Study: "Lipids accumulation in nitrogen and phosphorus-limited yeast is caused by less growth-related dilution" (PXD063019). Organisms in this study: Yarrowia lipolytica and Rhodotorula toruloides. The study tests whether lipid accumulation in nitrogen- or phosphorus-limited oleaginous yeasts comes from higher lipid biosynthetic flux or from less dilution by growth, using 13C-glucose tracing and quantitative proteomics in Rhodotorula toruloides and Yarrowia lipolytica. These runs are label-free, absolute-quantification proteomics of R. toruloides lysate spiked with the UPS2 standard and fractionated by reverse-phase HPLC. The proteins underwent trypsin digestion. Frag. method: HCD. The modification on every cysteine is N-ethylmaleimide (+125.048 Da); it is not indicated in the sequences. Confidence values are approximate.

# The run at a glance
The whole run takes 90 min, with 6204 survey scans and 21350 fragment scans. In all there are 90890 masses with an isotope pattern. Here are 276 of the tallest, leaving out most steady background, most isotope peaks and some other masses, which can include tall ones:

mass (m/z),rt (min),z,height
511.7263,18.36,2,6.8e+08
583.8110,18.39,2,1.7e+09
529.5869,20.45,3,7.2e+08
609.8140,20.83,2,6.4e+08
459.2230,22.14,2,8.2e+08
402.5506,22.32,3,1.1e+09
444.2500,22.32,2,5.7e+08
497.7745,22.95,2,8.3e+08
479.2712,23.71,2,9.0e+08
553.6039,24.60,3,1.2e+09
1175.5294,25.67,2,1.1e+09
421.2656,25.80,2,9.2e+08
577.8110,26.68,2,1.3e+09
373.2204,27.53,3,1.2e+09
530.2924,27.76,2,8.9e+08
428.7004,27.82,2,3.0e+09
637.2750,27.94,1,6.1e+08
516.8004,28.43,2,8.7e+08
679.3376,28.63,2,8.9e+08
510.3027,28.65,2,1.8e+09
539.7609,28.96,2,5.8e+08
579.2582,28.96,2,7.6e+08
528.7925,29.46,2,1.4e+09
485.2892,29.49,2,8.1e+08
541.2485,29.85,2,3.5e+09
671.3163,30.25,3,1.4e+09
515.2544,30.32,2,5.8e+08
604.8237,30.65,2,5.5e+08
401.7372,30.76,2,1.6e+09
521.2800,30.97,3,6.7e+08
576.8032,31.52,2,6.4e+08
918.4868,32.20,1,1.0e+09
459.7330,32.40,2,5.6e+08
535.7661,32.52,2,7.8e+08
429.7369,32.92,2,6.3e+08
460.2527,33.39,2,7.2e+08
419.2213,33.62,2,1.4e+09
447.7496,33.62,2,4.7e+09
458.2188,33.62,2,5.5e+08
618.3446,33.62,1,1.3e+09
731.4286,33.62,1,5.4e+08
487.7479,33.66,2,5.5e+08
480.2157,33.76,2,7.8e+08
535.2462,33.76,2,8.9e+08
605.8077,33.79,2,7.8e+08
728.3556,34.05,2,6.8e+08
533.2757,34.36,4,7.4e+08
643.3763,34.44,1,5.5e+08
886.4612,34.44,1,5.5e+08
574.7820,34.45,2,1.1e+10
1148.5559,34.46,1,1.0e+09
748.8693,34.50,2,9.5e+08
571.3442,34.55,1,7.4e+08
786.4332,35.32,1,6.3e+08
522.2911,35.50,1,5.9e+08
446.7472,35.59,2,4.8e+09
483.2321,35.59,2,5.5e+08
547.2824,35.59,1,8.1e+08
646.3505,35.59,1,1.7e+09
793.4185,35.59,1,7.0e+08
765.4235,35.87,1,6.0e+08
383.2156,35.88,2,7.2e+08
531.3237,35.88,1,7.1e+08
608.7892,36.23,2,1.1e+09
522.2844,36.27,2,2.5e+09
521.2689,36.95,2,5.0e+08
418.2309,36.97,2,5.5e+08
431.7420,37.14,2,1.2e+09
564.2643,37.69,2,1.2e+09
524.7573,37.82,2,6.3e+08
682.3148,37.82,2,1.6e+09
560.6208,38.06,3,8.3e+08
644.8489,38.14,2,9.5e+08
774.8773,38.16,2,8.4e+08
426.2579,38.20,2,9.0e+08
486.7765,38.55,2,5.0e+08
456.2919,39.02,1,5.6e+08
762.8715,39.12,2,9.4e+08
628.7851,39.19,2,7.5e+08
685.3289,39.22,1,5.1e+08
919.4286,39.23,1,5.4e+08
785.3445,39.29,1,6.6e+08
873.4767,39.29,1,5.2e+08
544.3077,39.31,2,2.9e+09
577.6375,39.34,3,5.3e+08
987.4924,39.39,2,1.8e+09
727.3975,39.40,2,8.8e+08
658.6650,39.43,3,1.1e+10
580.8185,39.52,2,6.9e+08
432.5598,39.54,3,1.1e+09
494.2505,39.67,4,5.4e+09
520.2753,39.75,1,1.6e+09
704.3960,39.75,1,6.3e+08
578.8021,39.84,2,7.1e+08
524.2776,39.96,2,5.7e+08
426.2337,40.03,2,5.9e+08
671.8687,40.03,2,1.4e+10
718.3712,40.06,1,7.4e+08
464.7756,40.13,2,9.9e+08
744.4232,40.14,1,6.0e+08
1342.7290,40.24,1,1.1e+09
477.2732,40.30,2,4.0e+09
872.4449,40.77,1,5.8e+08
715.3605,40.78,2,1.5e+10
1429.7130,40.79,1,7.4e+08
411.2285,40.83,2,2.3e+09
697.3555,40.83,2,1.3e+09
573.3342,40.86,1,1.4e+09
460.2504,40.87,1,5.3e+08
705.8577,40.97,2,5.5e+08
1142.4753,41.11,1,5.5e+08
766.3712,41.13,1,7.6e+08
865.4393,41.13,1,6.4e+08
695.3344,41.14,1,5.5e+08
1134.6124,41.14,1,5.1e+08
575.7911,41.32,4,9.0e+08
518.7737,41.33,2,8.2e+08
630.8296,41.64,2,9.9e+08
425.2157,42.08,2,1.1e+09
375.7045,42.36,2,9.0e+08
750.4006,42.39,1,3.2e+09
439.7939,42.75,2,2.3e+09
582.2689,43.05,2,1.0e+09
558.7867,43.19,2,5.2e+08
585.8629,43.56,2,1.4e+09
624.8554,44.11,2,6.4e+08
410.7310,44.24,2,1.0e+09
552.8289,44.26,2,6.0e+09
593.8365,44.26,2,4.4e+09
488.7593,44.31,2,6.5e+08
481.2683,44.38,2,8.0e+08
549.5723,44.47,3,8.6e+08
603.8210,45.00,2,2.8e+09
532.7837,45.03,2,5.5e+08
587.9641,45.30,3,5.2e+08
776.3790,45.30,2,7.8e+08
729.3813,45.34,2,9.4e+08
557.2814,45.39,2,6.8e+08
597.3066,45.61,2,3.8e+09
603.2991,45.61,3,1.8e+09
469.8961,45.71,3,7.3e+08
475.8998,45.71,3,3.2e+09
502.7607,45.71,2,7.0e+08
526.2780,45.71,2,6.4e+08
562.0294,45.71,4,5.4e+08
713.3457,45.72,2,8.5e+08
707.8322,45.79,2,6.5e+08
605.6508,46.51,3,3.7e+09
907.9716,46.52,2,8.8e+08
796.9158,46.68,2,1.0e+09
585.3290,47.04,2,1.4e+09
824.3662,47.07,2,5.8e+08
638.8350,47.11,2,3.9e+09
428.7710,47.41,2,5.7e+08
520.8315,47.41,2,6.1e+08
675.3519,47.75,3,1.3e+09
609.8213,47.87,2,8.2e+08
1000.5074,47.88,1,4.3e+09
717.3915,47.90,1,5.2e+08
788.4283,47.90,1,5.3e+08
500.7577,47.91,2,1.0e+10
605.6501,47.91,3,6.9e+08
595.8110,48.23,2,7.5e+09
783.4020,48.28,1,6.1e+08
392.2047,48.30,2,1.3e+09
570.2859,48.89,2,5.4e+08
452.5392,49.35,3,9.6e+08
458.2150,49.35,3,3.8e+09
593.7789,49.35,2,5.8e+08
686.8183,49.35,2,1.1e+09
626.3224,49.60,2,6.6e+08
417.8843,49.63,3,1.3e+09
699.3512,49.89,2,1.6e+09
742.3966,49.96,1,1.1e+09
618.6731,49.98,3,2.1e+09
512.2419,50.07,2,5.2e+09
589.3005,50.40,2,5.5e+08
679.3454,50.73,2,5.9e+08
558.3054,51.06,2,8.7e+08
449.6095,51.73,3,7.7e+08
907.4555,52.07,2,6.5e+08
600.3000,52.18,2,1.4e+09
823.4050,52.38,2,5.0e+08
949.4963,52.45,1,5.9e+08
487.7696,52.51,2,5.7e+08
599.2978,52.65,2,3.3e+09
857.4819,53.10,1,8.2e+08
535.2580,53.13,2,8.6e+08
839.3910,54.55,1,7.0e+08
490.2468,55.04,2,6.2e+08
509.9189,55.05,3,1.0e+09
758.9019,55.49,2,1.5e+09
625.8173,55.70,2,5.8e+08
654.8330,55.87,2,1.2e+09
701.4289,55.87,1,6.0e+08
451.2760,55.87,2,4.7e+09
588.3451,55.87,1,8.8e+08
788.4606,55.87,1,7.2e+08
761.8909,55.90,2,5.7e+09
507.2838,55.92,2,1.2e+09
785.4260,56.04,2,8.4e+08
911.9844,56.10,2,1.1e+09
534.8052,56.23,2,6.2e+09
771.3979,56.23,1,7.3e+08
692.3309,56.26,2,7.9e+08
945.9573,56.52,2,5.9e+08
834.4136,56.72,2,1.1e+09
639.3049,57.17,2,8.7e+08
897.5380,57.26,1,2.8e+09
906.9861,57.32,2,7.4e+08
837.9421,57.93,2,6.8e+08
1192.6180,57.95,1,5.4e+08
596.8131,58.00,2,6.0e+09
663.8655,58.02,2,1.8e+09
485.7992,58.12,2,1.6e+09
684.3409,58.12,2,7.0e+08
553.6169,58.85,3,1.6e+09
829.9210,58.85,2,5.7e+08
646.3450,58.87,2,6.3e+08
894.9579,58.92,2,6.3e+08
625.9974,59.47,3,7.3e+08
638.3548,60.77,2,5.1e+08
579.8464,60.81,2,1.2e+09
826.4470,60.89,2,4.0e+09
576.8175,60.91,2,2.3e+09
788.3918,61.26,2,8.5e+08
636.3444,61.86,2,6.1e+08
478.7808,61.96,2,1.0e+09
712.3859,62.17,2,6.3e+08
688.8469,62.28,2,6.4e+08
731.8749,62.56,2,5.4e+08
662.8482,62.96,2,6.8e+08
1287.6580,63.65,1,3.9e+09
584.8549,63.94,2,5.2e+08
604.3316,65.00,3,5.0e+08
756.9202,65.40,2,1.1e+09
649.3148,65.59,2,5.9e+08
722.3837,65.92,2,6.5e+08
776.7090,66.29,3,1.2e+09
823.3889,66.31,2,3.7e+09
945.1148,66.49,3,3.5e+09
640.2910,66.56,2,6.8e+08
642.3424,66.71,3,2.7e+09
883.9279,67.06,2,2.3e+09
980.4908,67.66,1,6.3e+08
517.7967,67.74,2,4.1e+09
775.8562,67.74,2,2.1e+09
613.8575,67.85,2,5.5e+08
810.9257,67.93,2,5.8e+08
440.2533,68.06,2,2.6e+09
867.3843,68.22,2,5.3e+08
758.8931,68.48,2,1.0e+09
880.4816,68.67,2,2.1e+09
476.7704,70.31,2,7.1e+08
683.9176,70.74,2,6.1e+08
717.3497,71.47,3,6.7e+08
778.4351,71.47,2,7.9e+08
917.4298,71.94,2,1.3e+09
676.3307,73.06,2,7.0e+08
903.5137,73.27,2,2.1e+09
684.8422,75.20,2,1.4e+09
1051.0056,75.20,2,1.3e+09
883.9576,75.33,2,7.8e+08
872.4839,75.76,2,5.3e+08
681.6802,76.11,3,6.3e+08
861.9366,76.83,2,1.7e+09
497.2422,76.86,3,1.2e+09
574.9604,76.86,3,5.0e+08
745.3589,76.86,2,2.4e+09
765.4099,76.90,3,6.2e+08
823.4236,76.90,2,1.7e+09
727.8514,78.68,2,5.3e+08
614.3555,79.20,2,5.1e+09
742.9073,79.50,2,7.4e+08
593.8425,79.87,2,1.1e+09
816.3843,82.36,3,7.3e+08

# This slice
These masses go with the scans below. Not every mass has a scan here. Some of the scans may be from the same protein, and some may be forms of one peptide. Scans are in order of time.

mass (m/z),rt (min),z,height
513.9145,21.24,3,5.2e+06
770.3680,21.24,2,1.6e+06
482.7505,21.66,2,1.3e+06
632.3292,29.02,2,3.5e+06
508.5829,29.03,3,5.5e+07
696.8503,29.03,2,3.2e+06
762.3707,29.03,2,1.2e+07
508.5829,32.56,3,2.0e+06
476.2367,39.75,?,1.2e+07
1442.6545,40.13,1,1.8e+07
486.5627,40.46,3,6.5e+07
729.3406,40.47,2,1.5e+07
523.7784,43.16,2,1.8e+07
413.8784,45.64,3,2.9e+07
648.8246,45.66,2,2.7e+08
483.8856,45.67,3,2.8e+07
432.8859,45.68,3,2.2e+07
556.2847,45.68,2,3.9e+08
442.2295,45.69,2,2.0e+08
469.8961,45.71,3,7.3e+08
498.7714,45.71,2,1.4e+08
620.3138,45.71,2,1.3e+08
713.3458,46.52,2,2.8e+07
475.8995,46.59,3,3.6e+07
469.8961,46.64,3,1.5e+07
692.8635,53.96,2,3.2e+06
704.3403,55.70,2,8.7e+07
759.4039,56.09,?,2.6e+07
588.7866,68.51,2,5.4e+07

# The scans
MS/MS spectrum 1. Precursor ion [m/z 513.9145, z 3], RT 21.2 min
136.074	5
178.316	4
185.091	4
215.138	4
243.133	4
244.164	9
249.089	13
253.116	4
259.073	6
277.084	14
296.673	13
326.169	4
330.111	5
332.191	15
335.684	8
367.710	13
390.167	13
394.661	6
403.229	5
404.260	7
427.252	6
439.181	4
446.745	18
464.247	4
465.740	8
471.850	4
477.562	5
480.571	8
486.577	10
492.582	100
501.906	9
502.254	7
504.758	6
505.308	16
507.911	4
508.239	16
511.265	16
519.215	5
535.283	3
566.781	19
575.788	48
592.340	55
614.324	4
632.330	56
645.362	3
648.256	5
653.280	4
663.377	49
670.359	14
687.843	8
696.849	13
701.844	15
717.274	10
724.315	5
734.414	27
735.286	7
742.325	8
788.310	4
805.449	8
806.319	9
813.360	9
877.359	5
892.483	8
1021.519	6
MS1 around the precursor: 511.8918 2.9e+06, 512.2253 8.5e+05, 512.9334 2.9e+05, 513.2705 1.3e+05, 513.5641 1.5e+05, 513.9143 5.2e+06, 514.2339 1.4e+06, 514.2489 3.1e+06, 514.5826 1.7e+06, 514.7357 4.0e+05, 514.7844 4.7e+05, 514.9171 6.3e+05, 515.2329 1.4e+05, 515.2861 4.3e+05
Marked peaks:
215.138 internal EL-CO
243.133 internal EL
249.089 a2
259.073 b2-H2O
277.084 b2
296.673 y5++
326.169 b3-CH4SO
332.191 y6++
367.710 y7++
390.167 b3
403.229 y8++
404.260 y3
446.745 y9++
492.582 p-CH4SO+++
505.308 y4
507.911 p-H2O+++
508.239 p-NH3+++
511.265 y10++
519.215 b4
566.781 y11-H2O++
575.788 y11++
592.340 y5
632.330 y12++
645.362 y6-H2O
648.256 b5
663.377 y6
687.843 y13-H2O++
696.849 y13++
717.274 b6-H2O
734.414 y7
735.286 b6
742.325 b7-CH4SO
788.310 b7-H2O
805.449 y8
806.319 b7
813.360 b8-CH4SO
877.359 b8
892.483 y9
1021.519 y10
Best match: M(ox)ELEESAAASTTRK
Probability correct: 0.99
Source protein: RRM domain-containing protein (AAT19DRAFT_16180, A0A2T0A5Y7)

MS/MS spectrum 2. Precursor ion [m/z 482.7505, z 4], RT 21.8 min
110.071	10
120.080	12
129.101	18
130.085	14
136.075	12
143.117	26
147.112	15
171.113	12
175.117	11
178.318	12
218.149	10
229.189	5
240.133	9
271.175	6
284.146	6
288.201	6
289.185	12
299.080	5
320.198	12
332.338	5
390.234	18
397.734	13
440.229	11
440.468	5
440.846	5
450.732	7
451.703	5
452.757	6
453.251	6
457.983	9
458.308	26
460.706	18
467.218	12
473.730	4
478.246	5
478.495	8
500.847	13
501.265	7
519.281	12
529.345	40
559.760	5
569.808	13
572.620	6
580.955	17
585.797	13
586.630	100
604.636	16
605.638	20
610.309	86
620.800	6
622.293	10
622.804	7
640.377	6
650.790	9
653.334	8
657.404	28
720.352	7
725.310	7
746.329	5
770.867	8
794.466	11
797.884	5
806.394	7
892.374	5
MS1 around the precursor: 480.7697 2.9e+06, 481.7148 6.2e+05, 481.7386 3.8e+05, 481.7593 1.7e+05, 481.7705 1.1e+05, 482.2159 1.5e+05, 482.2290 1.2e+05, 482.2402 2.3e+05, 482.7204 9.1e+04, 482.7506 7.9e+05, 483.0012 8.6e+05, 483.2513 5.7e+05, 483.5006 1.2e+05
Marked peaks: no ion series assigned
Best match: unidentified

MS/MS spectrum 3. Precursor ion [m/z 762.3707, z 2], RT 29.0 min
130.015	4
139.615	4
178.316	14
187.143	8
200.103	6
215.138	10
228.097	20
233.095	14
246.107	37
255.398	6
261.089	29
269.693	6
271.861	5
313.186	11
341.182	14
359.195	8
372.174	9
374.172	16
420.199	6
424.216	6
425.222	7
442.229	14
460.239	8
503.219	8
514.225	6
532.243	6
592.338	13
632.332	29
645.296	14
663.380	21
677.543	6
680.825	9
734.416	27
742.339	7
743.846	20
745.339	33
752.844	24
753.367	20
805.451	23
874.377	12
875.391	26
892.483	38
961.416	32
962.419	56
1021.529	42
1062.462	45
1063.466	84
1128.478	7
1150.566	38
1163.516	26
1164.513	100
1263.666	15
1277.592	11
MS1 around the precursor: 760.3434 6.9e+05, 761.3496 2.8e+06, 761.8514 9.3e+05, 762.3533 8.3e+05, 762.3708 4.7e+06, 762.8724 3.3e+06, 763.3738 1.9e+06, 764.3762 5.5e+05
Relative to scan 1, the neutral mass is about 15.99 Da lighter. Recurring here: scan 1's y5, y6, y7, y8, y9, y10 and y12++. Moved by the same mass: that scan's b2 to 261.089, b3 to 374.172, b4 to 503.219.
Marked peaks:
233.095 a2
261.089 b2
359.195 y7-NH3++
372.174 internal ELE
374.172 b3
503.219 b4
592.338 y5
632.332 y12++
663.380 y6
734.416 y7
753.367 p-H2O++
805.451 y8
892.483 y9
1021.529 y10
1150.566 y11
1263.666 y12
Best match: MELEESAAASTTRK
Probability correct: 0.99
Source protein: RRM domain-containing protein (AAT19DRAFT_16180, A0A2T0A5Y7)
Likely interfering peptide: SGTLTTSETAHNM(ox)R/2 at m/z 761.35, with b3 246.107, b5 460.239, y6 745.339, y7 874.377, y8 961.416, y9 1062.462, y10 1163.516

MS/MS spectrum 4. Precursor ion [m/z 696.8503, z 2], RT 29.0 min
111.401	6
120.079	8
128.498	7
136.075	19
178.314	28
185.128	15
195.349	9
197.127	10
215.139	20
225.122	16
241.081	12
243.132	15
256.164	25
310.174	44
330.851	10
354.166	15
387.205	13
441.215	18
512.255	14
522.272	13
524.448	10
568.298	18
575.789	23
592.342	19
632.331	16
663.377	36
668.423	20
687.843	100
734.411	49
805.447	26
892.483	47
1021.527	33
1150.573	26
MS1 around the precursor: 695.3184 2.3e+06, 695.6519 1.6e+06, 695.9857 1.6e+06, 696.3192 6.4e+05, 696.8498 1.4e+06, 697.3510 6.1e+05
Compared with scan 3, this peptide measures about 131.04 Da lighter. The two peak together, so the shorter may have broken off the longer in the ion source. Recurring here: scan 3's y5, y6, y7, y8, y9, y10, y11 and y12++. Moved by the same mass: that scan's b3 to 243.132 (b2 here).
Marked peaks:
215.139 a2
225.122 b2-H2O
243.132 b2
354.166 b3-H2O
575.789 y11++
592.342 y5
632.331 y12++
663.377 y6
687.843 p-H2O++
734.411 y7
805.447 y8
892.483 y9
1021.527 y10
1150.573 y11
Best match: ELEESAAASTTRK
Probability correct: 0.99
Source protein: RRM domain-containing protein (AAT19DRAFT_16180, A0A2T0A5Y7)

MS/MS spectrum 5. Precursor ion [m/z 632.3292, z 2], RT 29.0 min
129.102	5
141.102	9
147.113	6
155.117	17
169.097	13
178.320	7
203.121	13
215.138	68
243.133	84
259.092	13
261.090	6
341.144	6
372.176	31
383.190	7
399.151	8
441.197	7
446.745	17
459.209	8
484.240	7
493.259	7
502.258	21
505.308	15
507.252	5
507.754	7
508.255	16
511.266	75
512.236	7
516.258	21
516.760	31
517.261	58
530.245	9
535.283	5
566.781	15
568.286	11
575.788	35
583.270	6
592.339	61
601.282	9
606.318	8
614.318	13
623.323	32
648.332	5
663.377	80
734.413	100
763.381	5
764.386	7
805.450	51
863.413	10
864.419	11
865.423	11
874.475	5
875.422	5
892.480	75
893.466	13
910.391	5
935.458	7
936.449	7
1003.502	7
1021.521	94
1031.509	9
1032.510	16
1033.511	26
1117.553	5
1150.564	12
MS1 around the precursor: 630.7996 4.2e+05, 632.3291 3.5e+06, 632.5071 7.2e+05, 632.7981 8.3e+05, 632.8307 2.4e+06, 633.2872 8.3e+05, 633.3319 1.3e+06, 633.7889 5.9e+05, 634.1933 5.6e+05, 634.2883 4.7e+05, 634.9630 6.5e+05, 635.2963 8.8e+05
Against scan 4, this peptide measures about 129.04 Da lighter. The peaks in common include scan 4's y5, y6, y7, y8, y9, y10, y11 and y11++.
Marked peaks:
129.102 y1-H2O
147.113 y1
215.138 a2
243.133 b2
259.092 internal EE
372.176 b3
441.197 b4-H2O
446.745 y9++
459.209 b4
502.258 y10-H2O++
505.308 y4
511.266 y10++
512.236 b5-H2O
530.245 b5
566.781 y11-H2O++
575.788 y11++
583.270 b6-H2O
592.339 y5
601.282 b6
623.323 p-H2O++
663.377 y6
734.413 y7
805.450 y8
874.475 y9-H2O
892.480 y9
1021.521 y10
1117.553 b11
1150.564 y11
Best match: LEESAAASTTRK
Probability correct: 0.99
Source protein: RRM domain-containing protein (AAT19DRAFT_16180, A0A2T0A5Y7)

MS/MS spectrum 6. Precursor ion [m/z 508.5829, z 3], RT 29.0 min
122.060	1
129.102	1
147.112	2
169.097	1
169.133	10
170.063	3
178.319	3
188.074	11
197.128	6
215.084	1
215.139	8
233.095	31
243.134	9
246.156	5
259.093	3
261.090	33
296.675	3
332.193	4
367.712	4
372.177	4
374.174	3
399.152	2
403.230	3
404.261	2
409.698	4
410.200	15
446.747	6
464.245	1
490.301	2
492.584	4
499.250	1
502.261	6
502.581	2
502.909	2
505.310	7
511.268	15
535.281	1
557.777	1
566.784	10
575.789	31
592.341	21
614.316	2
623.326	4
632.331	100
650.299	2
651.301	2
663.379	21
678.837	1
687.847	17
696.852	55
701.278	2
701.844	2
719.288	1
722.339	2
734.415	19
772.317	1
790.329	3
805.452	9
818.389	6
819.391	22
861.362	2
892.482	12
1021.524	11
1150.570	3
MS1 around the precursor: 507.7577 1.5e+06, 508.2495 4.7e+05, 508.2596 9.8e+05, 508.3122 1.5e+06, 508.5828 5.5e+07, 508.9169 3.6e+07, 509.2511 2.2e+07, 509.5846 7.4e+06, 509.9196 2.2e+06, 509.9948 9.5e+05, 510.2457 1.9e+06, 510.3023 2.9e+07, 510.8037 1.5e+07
The same neutral mass as scan 3, at another charge and at about the same time. Recurring here: that scan's y5, y6, y7, y8, y9, y10, y11 and y12++.
Marked peaks:
129.102 y1-H2O
147.112 y1
215.139 internal EL-CO
233.095 a2
243.134 internal EL
259.093 internal EE
261.090 b2
296.675 y5++
332.193 y6++
367.712 y7++
372.177 internal ELE
374.174 b3
403.230 y8++
404.261 y3
446.747 y9++
502.261 y10-H2O++
502.581 p-H2O+++
502.909 p-NH3+++
505.310 y4
511.268 y10++
566.784 y11-H2O++
575.789 y11++
592.341 y5
623.326 y12-H2O++
632.331 y12++
663.379 y6
687.847 y13-H2O++
696.852 y13++
701.278 b6-H2O
719.288 b6
734.415 y7
772.317 b7-H2O
790.329 b7
805.452 y8
861.362 b8
892.482 y9
1021.524 y10
1150.570 y11
Best match: MELEESAAASTTRK
Probability correct: 0.99
Source protein: RRM domain-containing protein (AAT19DRAFT_16180, A0A2T0A5Y7)

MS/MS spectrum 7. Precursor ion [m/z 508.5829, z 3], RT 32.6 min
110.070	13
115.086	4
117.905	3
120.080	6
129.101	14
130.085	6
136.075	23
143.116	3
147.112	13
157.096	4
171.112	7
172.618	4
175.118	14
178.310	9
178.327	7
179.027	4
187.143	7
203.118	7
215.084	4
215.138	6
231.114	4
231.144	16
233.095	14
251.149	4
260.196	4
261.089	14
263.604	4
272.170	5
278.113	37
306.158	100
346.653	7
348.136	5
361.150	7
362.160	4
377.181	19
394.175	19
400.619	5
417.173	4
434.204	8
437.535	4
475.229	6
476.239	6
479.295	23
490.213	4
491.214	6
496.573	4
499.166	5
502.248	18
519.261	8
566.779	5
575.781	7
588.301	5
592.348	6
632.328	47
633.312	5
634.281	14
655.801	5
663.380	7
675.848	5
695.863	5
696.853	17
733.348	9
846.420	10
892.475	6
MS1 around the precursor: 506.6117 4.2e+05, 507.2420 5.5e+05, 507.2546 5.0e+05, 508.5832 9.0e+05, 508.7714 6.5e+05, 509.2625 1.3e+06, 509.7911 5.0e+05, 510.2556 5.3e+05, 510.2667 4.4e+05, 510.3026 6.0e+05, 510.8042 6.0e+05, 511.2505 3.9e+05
Same precursor as scan 6, but 4 min later. The peaks in common include that scan's b2, y1, y5, y6, y9, y11++, y12++ and y13++.
Marked peaks:
129.101 y1-H2O
130.085 y1-NH3
147.112 y1
233.095 a2
261.089 b2
566.779 y11-H2O++
575.781 y11++
592.348 y5
632.328 y12++
663.380 y6
696.853 y13++
892.475 y9
Best match: MELEESAAASTTRK
Probability correct: 0.99
Source protein: RRM domain-containing protein (AAT19DRAFT_16180, A0A2T0A5Y7)

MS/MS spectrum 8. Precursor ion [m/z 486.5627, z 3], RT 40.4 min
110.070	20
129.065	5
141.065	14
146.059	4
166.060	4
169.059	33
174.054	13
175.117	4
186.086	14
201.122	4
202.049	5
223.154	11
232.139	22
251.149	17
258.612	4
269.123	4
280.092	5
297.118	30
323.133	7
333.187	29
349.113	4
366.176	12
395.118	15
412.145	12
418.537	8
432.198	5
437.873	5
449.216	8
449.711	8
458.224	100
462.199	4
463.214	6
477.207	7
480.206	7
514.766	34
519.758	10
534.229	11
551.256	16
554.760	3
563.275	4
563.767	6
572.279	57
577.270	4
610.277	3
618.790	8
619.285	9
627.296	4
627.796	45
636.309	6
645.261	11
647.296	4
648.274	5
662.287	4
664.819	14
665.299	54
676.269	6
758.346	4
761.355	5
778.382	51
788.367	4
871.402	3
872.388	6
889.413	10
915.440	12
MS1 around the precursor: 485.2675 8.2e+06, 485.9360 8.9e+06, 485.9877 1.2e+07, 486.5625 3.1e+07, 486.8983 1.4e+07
Marked peaks:
110.070 Imm-H
169.059 b2-H2O
175.117 y1
186.086 internal GQ
223.154 internal IH-CO
232.139 y2
251.149 internal IH
297.118 b3-H2O
333.187 y3
366.176 internal DIH
412.145 b4-H2O
449.216 y7-H2O++
449.711 y7-NH3++
458.224 y7++
514.766 y8++
534.229 y4-NH3
551.256 y4
563.275 y9-H2O++
563.767 y9-NH3++
572.279 y9++
627.796 y10-NH3++
636.309 y10++
648.274 y5-NH3
662.287 b6-H2O
664.819 y11++
665.299 y5
761.355 y6-NH3
778.382 y6
889.413 b8-H2O
915.440 y7
Best match: EGQDIHINW(diox)TGR
Probability correct: 0.90
Source protein: 6-phosphogluconate dehydrogenase, decarboxylating (AAT19DRAFT_15167, A0A2T0A6H7)

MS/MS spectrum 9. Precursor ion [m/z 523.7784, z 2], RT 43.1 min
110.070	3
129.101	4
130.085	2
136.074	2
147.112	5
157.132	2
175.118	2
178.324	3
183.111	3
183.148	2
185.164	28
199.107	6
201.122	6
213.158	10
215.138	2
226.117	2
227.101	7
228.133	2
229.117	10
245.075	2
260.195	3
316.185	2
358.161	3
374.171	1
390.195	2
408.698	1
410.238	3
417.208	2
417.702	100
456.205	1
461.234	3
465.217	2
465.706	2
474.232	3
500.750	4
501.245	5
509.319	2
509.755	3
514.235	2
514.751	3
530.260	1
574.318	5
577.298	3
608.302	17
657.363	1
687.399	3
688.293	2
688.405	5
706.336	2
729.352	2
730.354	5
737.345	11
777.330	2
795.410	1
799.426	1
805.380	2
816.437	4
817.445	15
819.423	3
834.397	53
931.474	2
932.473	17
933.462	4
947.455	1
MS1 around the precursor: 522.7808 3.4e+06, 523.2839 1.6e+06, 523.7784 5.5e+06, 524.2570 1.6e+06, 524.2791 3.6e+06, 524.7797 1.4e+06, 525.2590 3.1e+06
Marked peaks:
129.101 y1-H2O
130.085 y1-NH3
147.112 y1
185.164 a2
199.107 internal PQ(deam)-CO
213.158 b2
227.101 internal PQ(deam)
374.171 internal PQ(deam)F
390.195 y3
408.698 y7-H2O++
417.702 y7++
461.234 y4
608.302 y5
657.363 b6
688.293 internal PQ(deam)FANE
737.345 y6
834.397 y7
Best match: VLPQ(deam)FANEK
Probability correct: 0.99
Source protein: 6-phosphogluconate dehydrogenase, decarboxylating (AAT19DRAFT_15167, A0A2T0A6H7)

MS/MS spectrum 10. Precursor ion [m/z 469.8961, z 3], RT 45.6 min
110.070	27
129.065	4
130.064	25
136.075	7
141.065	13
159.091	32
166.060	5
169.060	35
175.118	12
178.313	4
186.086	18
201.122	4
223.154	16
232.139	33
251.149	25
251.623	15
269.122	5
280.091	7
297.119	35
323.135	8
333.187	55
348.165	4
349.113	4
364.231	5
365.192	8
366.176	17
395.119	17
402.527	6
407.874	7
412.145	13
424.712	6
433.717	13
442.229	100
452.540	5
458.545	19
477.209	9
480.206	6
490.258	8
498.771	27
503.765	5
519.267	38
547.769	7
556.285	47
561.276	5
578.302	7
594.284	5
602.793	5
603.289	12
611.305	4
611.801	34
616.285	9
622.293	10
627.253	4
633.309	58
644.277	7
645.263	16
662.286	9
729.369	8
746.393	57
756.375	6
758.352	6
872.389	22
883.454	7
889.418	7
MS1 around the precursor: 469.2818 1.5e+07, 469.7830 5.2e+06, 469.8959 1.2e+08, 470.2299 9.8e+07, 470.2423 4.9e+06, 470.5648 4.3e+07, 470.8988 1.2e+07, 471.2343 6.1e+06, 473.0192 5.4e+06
Against scan 8, the neutral mass is about 50.00 Da lighter. Shared peaks include scan 8's y1, y2 and y3.
Marked peaks:
110.070 Imm-H
141.065 a2
159.091 Imm-W
169.060 b2
175.118 y1
186.086 internal GQ
223.154 internal IH-CO
232.139 y2
251.149 internal IH
251.623 y4-NH3++
269.122 a3
280.091 b3-NH3
297.119 b3
323.135 b6-NH3++
333.187 y3
364.231 internal IHI
365.192 internal HIN
366.176 internal DIH
395.119 b4-NH3
412.145 b4
433.717 y7-NH3++
442.229 y7++
490.258 y8-NH3++
498.771 y8++
519.267 y4
547.769 y9-NH3++
556.285 y9++
611.305 y10-H2O++
611.801 y10-NH3++
616.285 y5-NH3
633.309 y5
644.277 b6-H2O
645.263 b6-NH3
662.286 b6
729.369 y6-NH3
746.393 y6
758.352 b7-NH3
872.389 b8-NH3
883.454 y7
889.418 b8
Best match: (pyro)-EGQDIHINWTGR
Probability correct: 0.75
Other possibilities: another sequence or form [0.25]
Source protein: 6-phosphogluconate dehydrogenase, decarboxylating (AAT19DRAFT_15167, A0A2T0A6H7), if the peptide is right

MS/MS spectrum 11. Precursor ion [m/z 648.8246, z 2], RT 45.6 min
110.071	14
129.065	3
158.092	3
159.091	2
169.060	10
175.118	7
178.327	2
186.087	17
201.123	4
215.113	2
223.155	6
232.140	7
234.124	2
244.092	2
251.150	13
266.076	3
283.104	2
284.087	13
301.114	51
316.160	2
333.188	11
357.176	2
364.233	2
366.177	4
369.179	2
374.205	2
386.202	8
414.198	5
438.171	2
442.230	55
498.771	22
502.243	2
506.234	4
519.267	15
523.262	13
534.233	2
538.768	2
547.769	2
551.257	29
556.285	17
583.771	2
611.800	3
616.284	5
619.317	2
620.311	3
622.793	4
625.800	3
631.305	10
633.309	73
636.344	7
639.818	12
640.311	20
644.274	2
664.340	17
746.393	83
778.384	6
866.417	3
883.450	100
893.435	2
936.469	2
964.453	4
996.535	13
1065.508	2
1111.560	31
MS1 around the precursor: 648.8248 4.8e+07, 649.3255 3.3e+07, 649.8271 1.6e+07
Compared with scan 8, the neutral mass is about 161.03 Da lighter. Shared peaks include scan 8's y1, y2 and y3.
Marked peaks:
110.071 Imm-H
158.092 a2
159.091 Imm-W
169.060 b2-NH3
175.118 y1
186.087 b2
215.113 y2-NH3
223.155 internal IH-CO
232.140 y2
244.092 internal QD
251.150 internal IH
283.104 b3-H2O
284.087 b3-NH3
301.114 b3
316.160 y3-NH3
333.188 y3
357.176 internal QDI
364.233 internal IHI
366.177 internal DIH
386.202 a4
414.198 b4
442.230 y7++
498.771 y8++
502.243 y4-NH3
519.267 y4
523.262 a5
534.233 b5-NH3
547.769 y9-NH3++
551.257 b5
556.285 y9++
611.800 y10-NH3++
616.284 y5-NH3
620.311 y10++
633.309 y5
636.344 a6
639.818 p-H2O++
640.311 p-NH3++
664.340 b6
746.393 y6
778.384 b7
866.417 y7-NH3
883.450 y7
936.469 a8
964.453 b8
996.535 y8
1065.508 b9
1111.560 y9
Best match: GQDIHINWTGR
Probability correct: 0.99
Source protein: 6-phosphogluconate dehydrogenase, decarboxylating (AAT19DRAFT_15167, A0A2T0A6H7)

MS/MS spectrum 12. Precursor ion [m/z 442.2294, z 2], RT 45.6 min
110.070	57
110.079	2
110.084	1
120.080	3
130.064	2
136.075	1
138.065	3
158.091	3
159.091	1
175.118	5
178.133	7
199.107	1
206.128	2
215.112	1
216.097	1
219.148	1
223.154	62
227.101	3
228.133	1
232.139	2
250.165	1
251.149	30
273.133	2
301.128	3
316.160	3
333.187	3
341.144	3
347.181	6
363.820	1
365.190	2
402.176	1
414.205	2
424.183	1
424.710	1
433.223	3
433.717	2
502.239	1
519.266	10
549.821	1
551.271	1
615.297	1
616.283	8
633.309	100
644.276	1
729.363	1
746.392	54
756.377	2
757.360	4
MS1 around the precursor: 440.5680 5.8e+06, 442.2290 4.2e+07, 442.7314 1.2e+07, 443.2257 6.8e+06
Relative to scan 11, this peptide measures about 413.19 Da lighter. Shared peaks include that scan's y1, y2, y3, y4, y5 and y6. Moved by the same mass: that scan's b6 to 251.149 (b2 here), b7 to 365.190 (b3 here), b8 to 551.271 (b4 here).
Marked peaks:
110.070 Imm-H
158.091 y1-NH3
159.091 Imm-W
175.118 y1
215.112 y2-NH3
223.154 a2
228.133 internal IN
232.139 y2
251.149 b2
273.133 internal NW-CO
301.128 internal NW
316.160 y3-NH3
333.187 y3
347.181 b3-H2O
365.190 b3
402.176 internal NWT
433.223 p-H2O++
433.717 p-NH3++
502.239 y4-NH3
519.266 y4
551.271 b4
615.297 y5-H2O
616.283 y5-NH3
633.309 y5
729.363 y6-NH3
746.392 y6
Best match: HINWTGR
Probability correct: 0.99
Source protein: 6-phosphogluconate dehydrogenase, decarboxylating (AAT19DRAFT_15167, A0A2T0A6H7)

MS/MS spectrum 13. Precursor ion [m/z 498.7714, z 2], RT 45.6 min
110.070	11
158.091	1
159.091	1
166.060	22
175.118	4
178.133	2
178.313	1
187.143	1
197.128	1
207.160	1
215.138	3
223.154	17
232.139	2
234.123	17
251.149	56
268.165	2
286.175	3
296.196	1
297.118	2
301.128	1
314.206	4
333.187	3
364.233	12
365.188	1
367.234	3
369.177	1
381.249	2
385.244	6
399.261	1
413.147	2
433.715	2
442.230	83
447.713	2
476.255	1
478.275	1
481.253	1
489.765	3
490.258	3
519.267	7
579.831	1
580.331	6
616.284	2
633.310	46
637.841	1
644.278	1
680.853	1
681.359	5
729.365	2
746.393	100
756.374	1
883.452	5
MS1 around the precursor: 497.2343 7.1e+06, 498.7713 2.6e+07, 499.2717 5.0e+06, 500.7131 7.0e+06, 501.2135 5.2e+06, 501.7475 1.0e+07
Relative to scan 12, this peptide measures about 113.08 Da heavier. The two peak together, so the shorter may have broken off the longer in the ion source. The peaks in common include that scan's y1, y2, y3, y4, y5 and y6. Shifted by that mass: scan 12's b2 to 364.233 (b3 here), b3 to 478.275 (b4 here).
Marked peaks:
110.070 Imm-H
158.091 y1-NH3
159.091 Imm-W
175.118 y1
223.154 a2
232.139 y2
251.149 b2
301.128 internal NW
333.187 y3
364.233 b3
365.188 y6-NH3++
433.715 y7-NH3++
442.230 y7++
478.275 b4
489.765 p-H2O++
490.258 p-NH3++
519.267 y4
616.284 y5-NH3
633.310 y5
729.365 y6-NH3
746.393 y6
883.452 y7
Best match: IHINWTGR
Probability correct: 0.99
Source protein: 6-phosphogluconate dehydrogenase, decarboxylating (AAT19DRAFT_15167, A0A2T0A6H7)

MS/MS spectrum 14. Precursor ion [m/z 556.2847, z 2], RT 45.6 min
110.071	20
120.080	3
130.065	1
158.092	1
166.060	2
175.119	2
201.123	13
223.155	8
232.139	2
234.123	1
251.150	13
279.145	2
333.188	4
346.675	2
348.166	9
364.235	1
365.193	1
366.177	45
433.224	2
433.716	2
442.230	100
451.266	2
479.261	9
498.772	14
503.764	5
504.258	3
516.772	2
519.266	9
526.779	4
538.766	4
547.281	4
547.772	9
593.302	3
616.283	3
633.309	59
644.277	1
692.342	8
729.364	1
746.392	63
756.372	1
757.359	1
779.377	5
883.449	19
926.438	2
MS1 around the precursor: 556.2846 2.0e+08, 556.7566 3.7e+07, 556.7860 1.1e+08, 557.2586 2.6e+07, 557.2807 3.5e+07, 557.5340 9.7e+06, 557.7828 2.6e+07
Relative to scan 13, this peptide measures about 115.03 Da heavier. The two peak together, so the shorter may have broken off the longer in the ion source. Recurring here: that scan's y1, y2, y3, y4, y5, y6, y7 and y7++. Shifted by that mass: scan 13's b2 to 366.177 (b3 here), b3 to 479.261 (b4 here), b4 to 593.302 (b5 here).
Marked peaks:
110.071 Imm-H
158.092 y1-NH3
175.119 y1
201.123 a2
223.155 internal IH-CO
232.139 y2
251.150 internal IH
333.188 y3
348.166 b3-H2O
364.235 internal IHI
365.193 internal HIN
366.177 b3
433.224 y7-H2O++
433.716 y7-NH3++
442.230 y7++
451.266 a4
479.261 b4
498.772 y8++
519.266 y4
547.281 p-H2O++
547.772 p-NH3++
593.302 b5
616.283 y5-NH3
633.309 y5
729.364 y6-NH3
746.392 y6
779.377 b6
883.449 y7
Best match: DIHINWTGR
Probability correct: 0.99
Source protein: 6-phosphogluconate dehydrogenase, decarboxylating (AAT19DRAFT_15167, A0A2T0A6H7)

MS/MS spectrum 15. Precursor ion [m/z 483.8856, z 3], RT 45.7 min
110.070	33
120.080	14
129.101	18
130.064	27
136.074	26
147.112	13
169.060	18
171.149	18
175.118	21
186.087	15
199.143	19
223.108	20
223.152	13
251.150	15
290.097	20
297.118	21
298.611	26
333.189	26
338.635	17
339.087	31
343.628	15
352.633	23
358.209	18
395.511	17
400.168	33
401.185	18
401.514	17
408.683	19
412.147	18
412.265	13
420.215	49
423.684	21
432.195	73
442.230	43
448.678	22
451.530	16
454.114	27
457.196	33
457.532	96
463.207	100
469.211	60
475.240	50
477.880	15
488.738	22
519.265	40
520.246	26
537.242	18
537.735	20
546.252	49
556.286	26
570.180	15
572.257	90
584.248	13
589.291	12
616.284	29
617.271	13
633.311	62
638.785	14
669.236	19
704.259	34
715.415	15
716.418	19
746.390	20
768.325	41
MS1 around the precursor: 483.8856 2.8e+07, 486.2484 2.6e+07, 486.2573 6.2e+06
Compared with scan 11, the neutral mass is about 153.00 Da heavier. The two peak together, so the shorter may have broken off the longer in the ion source. The peaks in common include scan 11's y1, y3, y4, y5, y6, y7++ and y9++. Shifted by that mass: that scan's b2 to 339.087 (b3 here), b3 to 454.114 (b4 here), b5 to 704.259 (b6 here).
Marked peaks:
110.070 Imm-H
175.118 y1
333.189 y3
339.087 b3
343.628 b6-H2O++
352.633 b6++
400.168 b7-H2O++
442.230 y7++
454.114 b4
457.196 b8-H2O++
477.880 p-H2O+++
519.265 y4
556.286 y9++
616.284 y5-NH3
633.311 y5
704.259 b6
746.390 y6
Best match: EGQDIHINWTGR + an aluminium ion in place of three protons (+23.958 Da) (site open)
Probability correct: 0.90
Source protein: 6-phosphogluconate dehydrogenase, decarboxylating (AAT19DRAFT_15167, A0A2T0A6H7)

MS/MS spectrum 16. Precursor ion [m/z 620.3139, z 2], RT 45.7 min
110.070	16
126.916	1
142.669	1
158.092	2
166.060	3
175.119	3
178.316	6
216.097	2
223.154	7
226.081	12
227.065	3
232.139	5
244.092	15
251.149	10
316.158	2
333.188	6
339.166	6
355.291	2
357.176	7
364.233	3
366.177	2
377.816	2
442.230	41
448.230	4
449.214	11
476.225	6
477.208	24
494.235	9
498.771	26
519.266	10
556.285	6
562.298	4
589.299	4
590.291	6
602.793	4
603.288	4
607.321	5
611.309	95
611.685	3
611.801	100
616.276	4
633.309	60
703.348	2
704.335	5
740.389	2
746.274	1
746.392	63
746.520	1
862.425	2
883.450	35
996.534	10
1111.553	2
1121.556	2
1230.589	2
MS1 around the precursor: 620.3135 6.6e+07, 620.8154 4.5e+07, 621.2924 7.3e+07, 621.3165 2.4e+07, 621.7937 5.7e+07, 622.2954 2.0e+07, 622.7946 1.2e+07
Relative to scan 11, this peptide measures about 57.02 Da lighter. Recurring here: that scan's y5, y6, y7, y7++, y8, y8++, y9 and y9++. Moved by the same mass: scan 11's b3 to 244.092 (b2 here), b4 to 357.176 (b3 here), b5 to 494.235 (b4 here), b6 to 607.321 (b5 here).
Marked peaks:
110.070 Imm-H
158.092 y1-NH3
175.119 y1
216.097 a2
223.154 internal IH-CO
226.081 b2-H2O
227.065 b2-NH3
232.139 y2
244.092 b2
251.149 internal IH
316.158 y3-NH3
333.188 y3
339.166 b3-H2O
357.176 b3
364.233 internal IHI
366.177 internal DIH
442.230 y7++
476.225 b4-H2O
477.208 b4-NH3
494.235 b4
498.771 y8++
519.266 y4
556.285 y9++
590.291 b5-NH3
607.321 b5
611.309 p-H2O++
611.801 p-NH3++
616.276 y5-NH3
633.309 y5
703.348 b6-H2O
704.335 b6-NH3
746.392 y6
883.450 y7
996.534 y8
1111.553 y9
Best match: QDIHINWTGR
Probability correct: 0.99
Source protein: 6-phosphogluconate dehydrogenase, decarboxylating (AAT19DRAFT_15167, A0A2T0A6H7)

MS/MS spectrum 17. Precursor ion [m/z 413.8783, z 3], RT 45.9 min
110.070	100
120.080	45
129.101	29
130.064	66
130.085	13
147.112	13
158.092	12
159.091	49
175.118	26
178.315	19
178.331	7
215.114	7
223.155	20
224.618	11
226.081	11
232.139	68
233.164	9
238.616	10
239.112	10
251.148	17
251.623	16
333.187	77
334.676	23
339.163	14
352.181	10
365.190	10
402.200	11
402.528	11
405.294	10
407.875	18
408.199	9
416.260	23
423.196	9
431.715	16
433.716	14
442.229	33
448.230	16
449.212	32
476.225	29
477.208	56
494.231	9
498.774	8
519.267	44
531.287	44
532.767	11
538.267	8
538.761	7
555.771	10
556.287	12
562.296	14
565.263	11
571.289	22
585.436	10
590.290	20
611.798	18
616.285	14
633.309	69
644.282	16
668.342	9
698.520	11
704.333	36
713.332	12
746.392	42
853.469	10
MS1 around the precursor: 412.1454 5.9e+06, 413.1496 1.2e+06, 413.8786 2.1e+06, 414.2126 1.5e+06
The same neutral mass as scan 16, at another charge and at about the same time. Recurring here: that scan's y2, y3, y4, y5, y6, y7++, y8++ and y9++.
Marked peaks:
110.070 Imm-H
158.092 y1-NH3
159.091 Imm-W
175.118 y1
215.114 y2-NH3
223.155 internal IH-CO
226.081 b2-H2O
232.139 y2
238.616 b4-H2O++
251.148 internal IH
251.623 y4-NH3++
333.187 y3
339.163 b3-H2O
352.181 b6-H2O++
365.190 y6-NH3++
407.875 p-H2O+++
408.199 p-NH3+++
433.716 y7-NH3++
442.229 y7++
476.225 b4-H2O
477.208 b4-NH3
494.231 b4
498.774 y8++
519.267 y4
556.287 y9++
590.290 b5-NH3
616.285 y5-NH3
633.309 y5
704.333 b6-NH3
746.392 y6
Best match: QDIHINWTGR
Probability correct: 0.99
Source protein: 6-phosphogluconate dehydrogenase, decarboxylating (AAT19DRAFT_15167, A0A2T0A6H7)

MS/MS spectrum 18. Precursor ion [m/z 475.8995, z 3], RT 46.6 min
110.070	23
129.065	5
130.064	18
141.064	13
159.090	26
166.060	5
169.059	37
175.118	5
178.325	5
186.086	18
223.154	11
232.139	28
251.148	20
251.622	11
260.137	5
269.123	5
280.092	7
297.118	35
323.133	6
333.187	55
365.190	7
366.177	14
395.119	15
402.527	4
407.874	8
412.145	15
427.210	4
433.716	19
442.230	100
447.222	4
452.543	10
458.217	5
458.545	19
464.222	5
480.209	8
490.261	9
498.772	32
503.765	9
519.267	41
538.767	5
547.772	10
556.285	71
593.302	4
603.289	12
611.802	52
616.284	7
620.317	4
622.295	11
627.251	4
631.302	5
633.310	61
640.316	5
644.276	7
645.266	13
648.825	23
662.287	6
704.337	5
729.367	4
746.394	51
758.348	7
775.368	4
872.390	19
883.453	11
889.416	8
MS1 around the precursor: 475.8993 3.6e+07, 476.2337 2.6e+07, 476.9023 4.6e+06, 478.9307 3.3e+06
Against scan 15, this peptide measures about 23.96 Da lighter. The peaks in common include scan 15's y1, y3, y4, y5, y6, y7++ and y9++.
Marked peaks:
110.070 Imm-H
159.090 Imm-W
169.059 b2-H2O
175.118 y1
186.086 internal GQ
223.154 internal IH-CO
232.139 y2
251.148 internal IH
251.622 y4-NH3++
260.137 y4++
297.118 b3-H2O
333.187 y3
365.190 y6-NH3++
366.177 internal DIH
412.145 b4-H2O
433.716 y7-NH3++
442.230 y7++
490.261 y8-NH3++
498.772 y8++
519.267 y4
547.772 y9-NH3++
556.285 y9++
611.802 y10-NH3++
616.284 y5-NH3
620.317 y10++
633.310 y5
640.316 y11-NH3++
648.825 y11++
662.287 b6-H2O
729.367 y6-NH3
746.394 y6
775.368 b7-H2O
883.453 y7
889.416 b8-H2O
Best match: EGQDIHINWTGR
Probability correct: 0.99
Source protein: 6-phosphogluconate dehydrogenase, decarboxylating (AAT19DRAFT_15167, A0A2T0A6H7)

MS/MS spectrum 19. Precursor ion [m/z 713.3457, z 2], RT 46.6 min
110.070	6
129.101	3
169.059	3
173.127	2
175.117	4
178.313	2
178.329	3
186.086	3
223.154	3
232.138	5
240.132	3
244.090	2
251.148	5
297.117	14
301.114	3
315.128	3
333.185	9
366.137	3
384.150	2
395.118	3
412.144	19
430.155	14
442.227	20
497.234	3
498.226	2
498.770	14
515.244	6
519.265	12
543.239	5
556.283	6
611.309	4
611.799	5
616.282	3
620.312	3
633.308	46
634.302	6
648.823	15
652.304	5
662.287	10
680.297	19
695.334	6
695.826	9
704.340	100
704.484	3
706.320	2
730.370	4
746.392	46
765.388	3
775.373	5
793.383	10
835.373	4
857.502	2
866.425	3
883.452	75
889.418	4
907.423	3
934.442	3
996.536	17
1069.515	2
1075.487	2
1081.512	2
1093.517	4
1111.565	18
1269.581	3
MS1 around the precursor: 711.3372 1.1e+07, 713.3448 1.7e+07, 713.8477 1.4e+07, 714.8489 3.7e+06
The same neutral mass as scan 18, in a different charge state and at about the same time. The peaks in common include scan 18's y5, y6, y7, y7++, y8++, y9++, y10++ and y11++.
Marked peaks:
110.070 Imm-H
169.059 b2-H2O
175.117 y1
186.086 internal GQ
223.154 internal IH-CO
232.138 y2
244.090 internal QD
251.148 internal IH
297.117 b3-H2O
301.114 internal GQD
315.128 b3
333.185 y3
412.144 b4-H2O
430.155 b4
442.227 y7++
498.770 y8++
515.244 a5
519.265 y4
543.239 b5
556.283 y9++
611.309 y10-H2O++
611.799 y10-NH3++
616.282 y5-NH3
620.312 y10++
633.308 y5
648.823 y11++
652.304 a6
662.287 b6-H2O
680.297 b6
704.340 p-H2O++
746.392 y6
765.388 a7
775.373 b7-H2O
793.383 b7
866.425 y7-NH3
883.452 y7
889.418 b8-H2O
907.423 b8
996.536 y8
1075.487 b9-H2O
1111.565 y9
Best match: EGQDIHINWTGR
Probability correct: 0.99
Source protein: 6-phosphogluconate dehydrogenase, decarboxylating (AAT19DRAFT_15167, A0A2T0A6H7)

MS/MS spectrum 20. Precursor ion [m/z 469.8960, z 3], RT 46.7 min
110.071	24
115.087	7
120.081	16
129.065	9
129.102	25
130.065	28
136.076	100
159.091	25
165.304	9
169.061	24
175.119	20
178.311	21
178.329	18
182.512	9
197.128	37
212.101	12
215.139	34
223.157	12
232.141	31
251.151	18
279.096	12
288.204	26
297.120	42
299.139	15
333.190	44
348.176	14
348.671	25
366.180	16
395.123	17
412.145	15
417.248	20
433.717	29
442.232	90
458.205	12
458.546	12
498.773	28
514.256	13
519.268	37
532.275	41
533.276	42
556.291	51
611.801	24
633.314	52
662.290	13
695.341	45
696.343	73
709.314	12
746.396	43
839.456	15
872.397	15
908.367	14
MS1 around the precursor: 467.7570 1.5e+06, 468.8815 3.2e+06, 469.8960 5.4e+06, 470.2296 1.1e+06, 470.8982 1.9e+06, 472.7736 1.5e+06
Relative to scan 18, the neutral mass is about 18.01 Da lighter. Recurring here: scan 18's y2, y3, y4, y5, y6, y7++, y8++ and y9++.
Marked peaks:
110.071 Imm-H
159.091 Imm-W
169.061 b2
175.119 y1
223.157 internal IH-CO
232.141 y2
251.151 internal IH
297.120 b3
333.190 y3
366.180 internal DIH
395.123 b4-NH3
412.145 b4
433.717 y7-NH3++
442.232 y7++
498.773 y8++
519.268 y4
556.291 y9++
611.801 y10-NH3++
633.314 y5
662.290 b6
746.396 y6
872.397 b8-NH3
Best match: (pyro)-EGQDIHINWTGR
Probability correct: 0.75
Other possibilities: another sequence or form [0.25]
Source protein: 6-phosphogluconate dehydrogenase, decarboxylating (AAT19DRAFT_15167, A0A2T0A6H7), if the peptide is right

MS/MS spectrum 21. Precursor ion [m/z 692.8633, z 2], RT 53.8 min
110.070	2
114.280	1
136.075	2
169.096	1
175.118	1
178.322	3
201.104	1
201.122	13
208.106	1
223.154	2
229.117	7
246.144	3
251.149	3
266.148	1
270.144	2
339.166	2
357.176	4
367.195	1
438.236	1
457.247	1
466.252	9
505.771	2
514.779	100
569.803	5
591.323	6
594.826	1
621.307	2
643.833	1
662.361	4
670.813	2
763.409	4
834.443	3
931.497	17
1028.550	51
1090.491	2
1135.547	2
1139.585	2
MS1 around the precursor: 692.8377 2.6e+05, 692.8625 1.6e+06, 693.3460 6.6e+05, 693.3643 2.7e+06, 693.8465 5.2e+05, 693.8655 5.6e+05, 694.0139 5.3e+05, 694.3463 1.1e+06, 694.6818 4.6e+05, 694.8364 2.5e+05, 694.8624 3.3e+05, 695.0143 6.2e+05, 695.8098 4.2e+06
Marked peaks:
169.096 internal PA
175.118 y1
201.122 a2
229.117 b2
266.148 internal PPA
270.144 internal PAT
339.166 b3-H2O
357.176 b3
367.195 internal PPAT
438.236 internal PPATA
457.247 y9-H2O++
466.252 y9++
505.771 y10-H2O++
514.779 y10++
569.803 y11-H2O++
591.323 y5
662.361 y6
763.409 y7
834.443 y8
931.497 y9
1028.550 y10
Best match: DLQPPATAPTFAR
Probability correct: 0.99
Source protein: Vacuolar protein sorting-associated protein 27 (FGENESH: predicted gene_6.159, A0A0K3CJN6)

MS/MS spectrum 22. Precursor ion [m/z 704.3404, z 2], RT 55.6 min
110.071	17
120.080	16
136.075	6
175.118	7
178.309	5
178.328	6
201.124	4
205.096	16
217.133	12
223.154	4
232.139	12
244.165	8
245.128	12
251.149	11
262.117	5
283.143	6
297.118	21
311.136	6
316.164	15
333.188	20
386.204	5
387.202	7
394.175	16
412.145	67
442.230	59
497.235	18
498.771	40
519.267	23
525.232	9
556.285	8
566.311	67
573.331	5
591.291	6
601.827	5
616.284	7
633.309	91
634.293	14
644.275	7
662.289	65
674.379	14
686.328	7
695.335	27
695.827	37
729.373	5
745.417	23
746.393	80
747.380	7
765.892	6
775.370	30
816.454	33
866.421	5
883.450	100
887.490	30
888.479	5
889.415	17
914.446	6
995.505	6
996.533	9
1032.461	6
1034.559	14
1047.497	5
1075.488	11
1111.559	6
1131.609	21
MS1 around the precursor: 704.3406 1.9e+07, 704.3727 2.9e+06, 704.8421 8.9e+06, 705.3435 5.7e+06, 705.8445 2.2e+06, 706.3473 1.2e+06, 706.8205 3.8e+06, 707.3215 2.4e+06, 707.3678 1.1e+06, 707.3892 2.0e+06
Relative to scan 18, the neutral mass is about 18.01 Da lighter. Recurring here: that scan's y3, y4, y5, y6, y7, y7++, y8++ and y9++.
Marked peaks:
110.071 Imm-H
175.118 y1
223.154 internal IH-CO
232.139 y2
251.149 internal IH
297.118 b3
316.164 y3-NH3
333.188 y3
412.145 b4
442.230 y7++
497.235 a5
498.771 y8++
519.267 y4
525.232 b5
556.285 y9++
616.284 y5-NH3
633.309 y5
634.293 a6
644.275 b6-H2O
662.289 b6
695.335 p-H2O++
695.827 p-NH3++
729.373 y6-NH3
746.393 y6
747.380 a7
775.370 b7
866.421 y7-NH3
883.450 y7
889.415 b8
996.533 y8
1047.497 a9
1075.488 b9
1111.559 y9
Best match: (pyro)-EGQDIHINWTGR
Probability correct: 0.75
Other possibilities: another sequence or form [0.25]
Source protein: 6-phosphogluconate dehydrogenase, decarboxylating (AAT19DRAFT_15167, A0A2T0A6H7), if the peptide is right

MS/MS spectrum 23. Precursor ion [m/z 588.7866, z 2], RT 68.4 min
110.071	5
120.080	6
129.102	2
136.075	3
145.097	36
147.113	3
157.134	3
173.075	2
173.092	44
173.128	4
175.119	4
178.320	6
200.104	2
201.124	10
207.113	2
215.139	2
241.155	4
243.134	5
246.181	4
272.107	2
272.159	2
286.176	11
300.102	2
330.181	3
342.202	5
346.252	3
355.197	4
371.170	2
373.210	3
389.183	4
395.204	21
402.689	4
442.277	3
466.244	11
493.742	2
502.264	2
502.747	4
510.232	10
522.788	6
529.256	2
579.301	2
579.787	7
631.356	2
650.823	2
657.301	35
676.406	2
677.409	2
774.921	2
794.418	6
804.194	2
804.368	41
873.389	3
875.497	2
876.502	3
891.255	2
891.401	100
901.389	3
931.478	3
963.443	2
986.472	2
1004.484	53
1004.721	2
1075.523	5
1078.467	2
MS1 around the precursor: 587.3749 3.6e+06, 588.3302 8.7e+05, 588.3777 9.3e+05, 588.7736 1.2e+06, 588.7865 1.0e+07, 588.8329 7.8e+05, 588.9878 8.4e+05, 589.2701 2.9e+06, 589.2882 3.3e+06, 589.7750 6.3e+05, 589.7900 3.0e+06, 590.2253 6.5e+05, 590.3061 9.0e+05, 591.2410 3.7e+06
Marked peaks:
120.080 Imm-F
136.075 Imm-Y
145.097 a2
173.092 b2
173.128 internal LS-CO
175.119 y1
201.124 internal LS
272.159 internal ALS
286.176 b3
355.197 b4-H2O
373.210 b4
395.204 y3
402.689 y6++
493.742 y8-H2O++
502.264 b5-H2O
502.747 y8++
510.232 y4
529.256 y9-H2O++
579.787 p-H2O++
657.301 y5
804.368 y6
873.389 y7-H2O
891.401 y7
986.472 y8-H2O
1004.484 y8
1075.523 y9
Best match: TALSFFDGYR
Probability correct: 0.99
Source protein: 6-phosphogluconate dehydrogenase, decarboxylating (AAT19DRAFT_15167, A0A2T0A6H7)

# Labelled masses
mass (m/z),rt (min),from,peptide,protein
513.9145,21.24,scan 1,M(ox)ELEESAAASTTRK,RRM domain-containing protein (A0A2T0A5Y7)
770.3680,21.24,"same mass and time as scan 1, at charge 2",M(ox)ELEESAAASTTRK,RRM domain-containing protein (A0A2T0A5Y7)
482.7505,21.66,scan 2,unknown,-
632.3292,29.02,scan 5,LEESAAASTTRK,RRM domain-containing protein (A0A2T0A5Y7)
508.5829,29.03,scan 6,MELEESAAASTTRK,RRM domain-containing protein (A0A2T0A5Y7)
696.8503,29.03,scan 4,ELEESAAASTTRK,RRM domain-containing protein (A0A2T0A5Y7)
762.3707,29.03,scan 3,MELEESAAASTTRK,RRM domain-containing protein (A0A2T0A5Y7)
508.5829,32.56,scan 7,MELEESAAASTTRK,RRM domain-containing protein (A0A2T0A5Y7)
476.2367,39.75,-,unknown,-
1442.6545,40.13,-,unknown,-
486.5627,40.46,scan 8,EGQDIHINW(diox)TGR,"6-phosphogluconate dehydrogenase, decarboxylating (A0A2T0A6H7)"
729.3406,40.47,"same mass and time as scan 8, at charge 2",EGQDIHINW(diox)TGR,"6-phosphogluconate dehydrogenase, decarboxylating (A0A2T0A6H7)"
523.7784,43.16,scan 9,VLPQ(deam)FANEK,"6-phosphogluconate dehydrogenase, decarboxylating (A0A2T0A6H7)"
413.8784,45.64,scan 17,QDIHINWTGR,"6-phosphogluconate dehydrogenase, decarboxylating (A0A2T0A6H7)"
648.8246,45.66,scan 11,GQDIHINWTGR,"6-phosphogluconate dehydrogenase, decarboxylating (A0A2T0A6H7)"
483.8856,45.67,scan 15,"EGQDIHINWTGR plus an aluminium ion in place of three protons (+23.958 Da), site not determined","6-phosphogluconate dehydrogenase, decarboxylating (A0A2T0A6H7)"
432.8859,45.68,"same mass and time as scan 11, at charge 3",GQDIHINWTGR,"6-phosphogluconate dehydrogenase, decarboxylating (A0A2T0A6H7)"
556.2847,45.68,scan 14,DIHINWTGR,"6-phosphogluconate dehydrogenase, decarboxylating (A0A2T0A6H7)"
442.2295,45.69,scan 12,HINWTGR,"6-phosphogluconate dehydrogenase, decarboxylating (A0A2T0A6H7)"
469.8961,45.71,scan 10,(pyro)-EGQDIHINWTGR (uncertain),"6-phosphogluconate dehydrogenase, decarboxylating (A0A2T0A6H7), if the peptide is right"
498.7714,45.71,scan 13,IHINWTGR,"6-phosphogluconate dehydrogenase, decarboxylating (A0A2T0A6H7)"
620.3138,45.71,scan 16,QDIHINWTGR,"6-phosphogluconate dehydrogenase, decarboxylating (A0A2T0A6H7)"
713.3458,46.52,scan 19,EGQDIHINWTGR,"6-phosphogluconate dehydrogenase, decarboxylating (A0A2T0A6H7)"
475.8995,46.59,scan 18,EGQDIHINWTGR,"6-phosphogluconate dehydrogenase, decarboxylating (A0A2T0A6H7)"
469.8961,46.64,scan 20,(pyro)-EGQDIHINWTGR (uncertain),"6-phosphogluconate dehydrogenase, decarboxylating (A0A2T0A6H7), if the peptide is right"
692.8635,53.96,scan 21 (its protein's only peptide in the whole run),DLQPPATAPTFAR,Vacuolar protein sorting-associated protein 27 (A0A0K3CJN6) (rests on one peptide)
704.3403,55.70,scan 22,(pyro)-EGQDIHINWTGR (uncertain),"6-phosphogluconate dehydrogenase, decarboxylating (A0A2T0A6H7), if the peptide is right"
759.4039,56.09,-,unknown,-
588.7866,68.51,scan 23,TALSFFDGYR,"6-phosphogluconate dehydrogenase, decarboxylating (A0A2T0A6H7)"

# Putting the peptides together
- Scans 1, 3, 4, 5, 6 and 7: 3 peptides of RRM domain-containing protein (AAT19DRAFT_16180, A0A2T0A5Y7). These scans cover residues 54-67 of its 219 residues.
- Scans 8, 9, 11, 12, 13, 14, 15, 16, 17, 18, 19 and 23: 8 peptides of 6-phosphogluconate dehydrogenase, decarboxylating (AAT19DRAFT_15167, A0A2T0A6H7). These scans cover residues 426-435, 458-466 and 469-480 of its 491 residues. Scans 10, 20 and 22 may belong here too.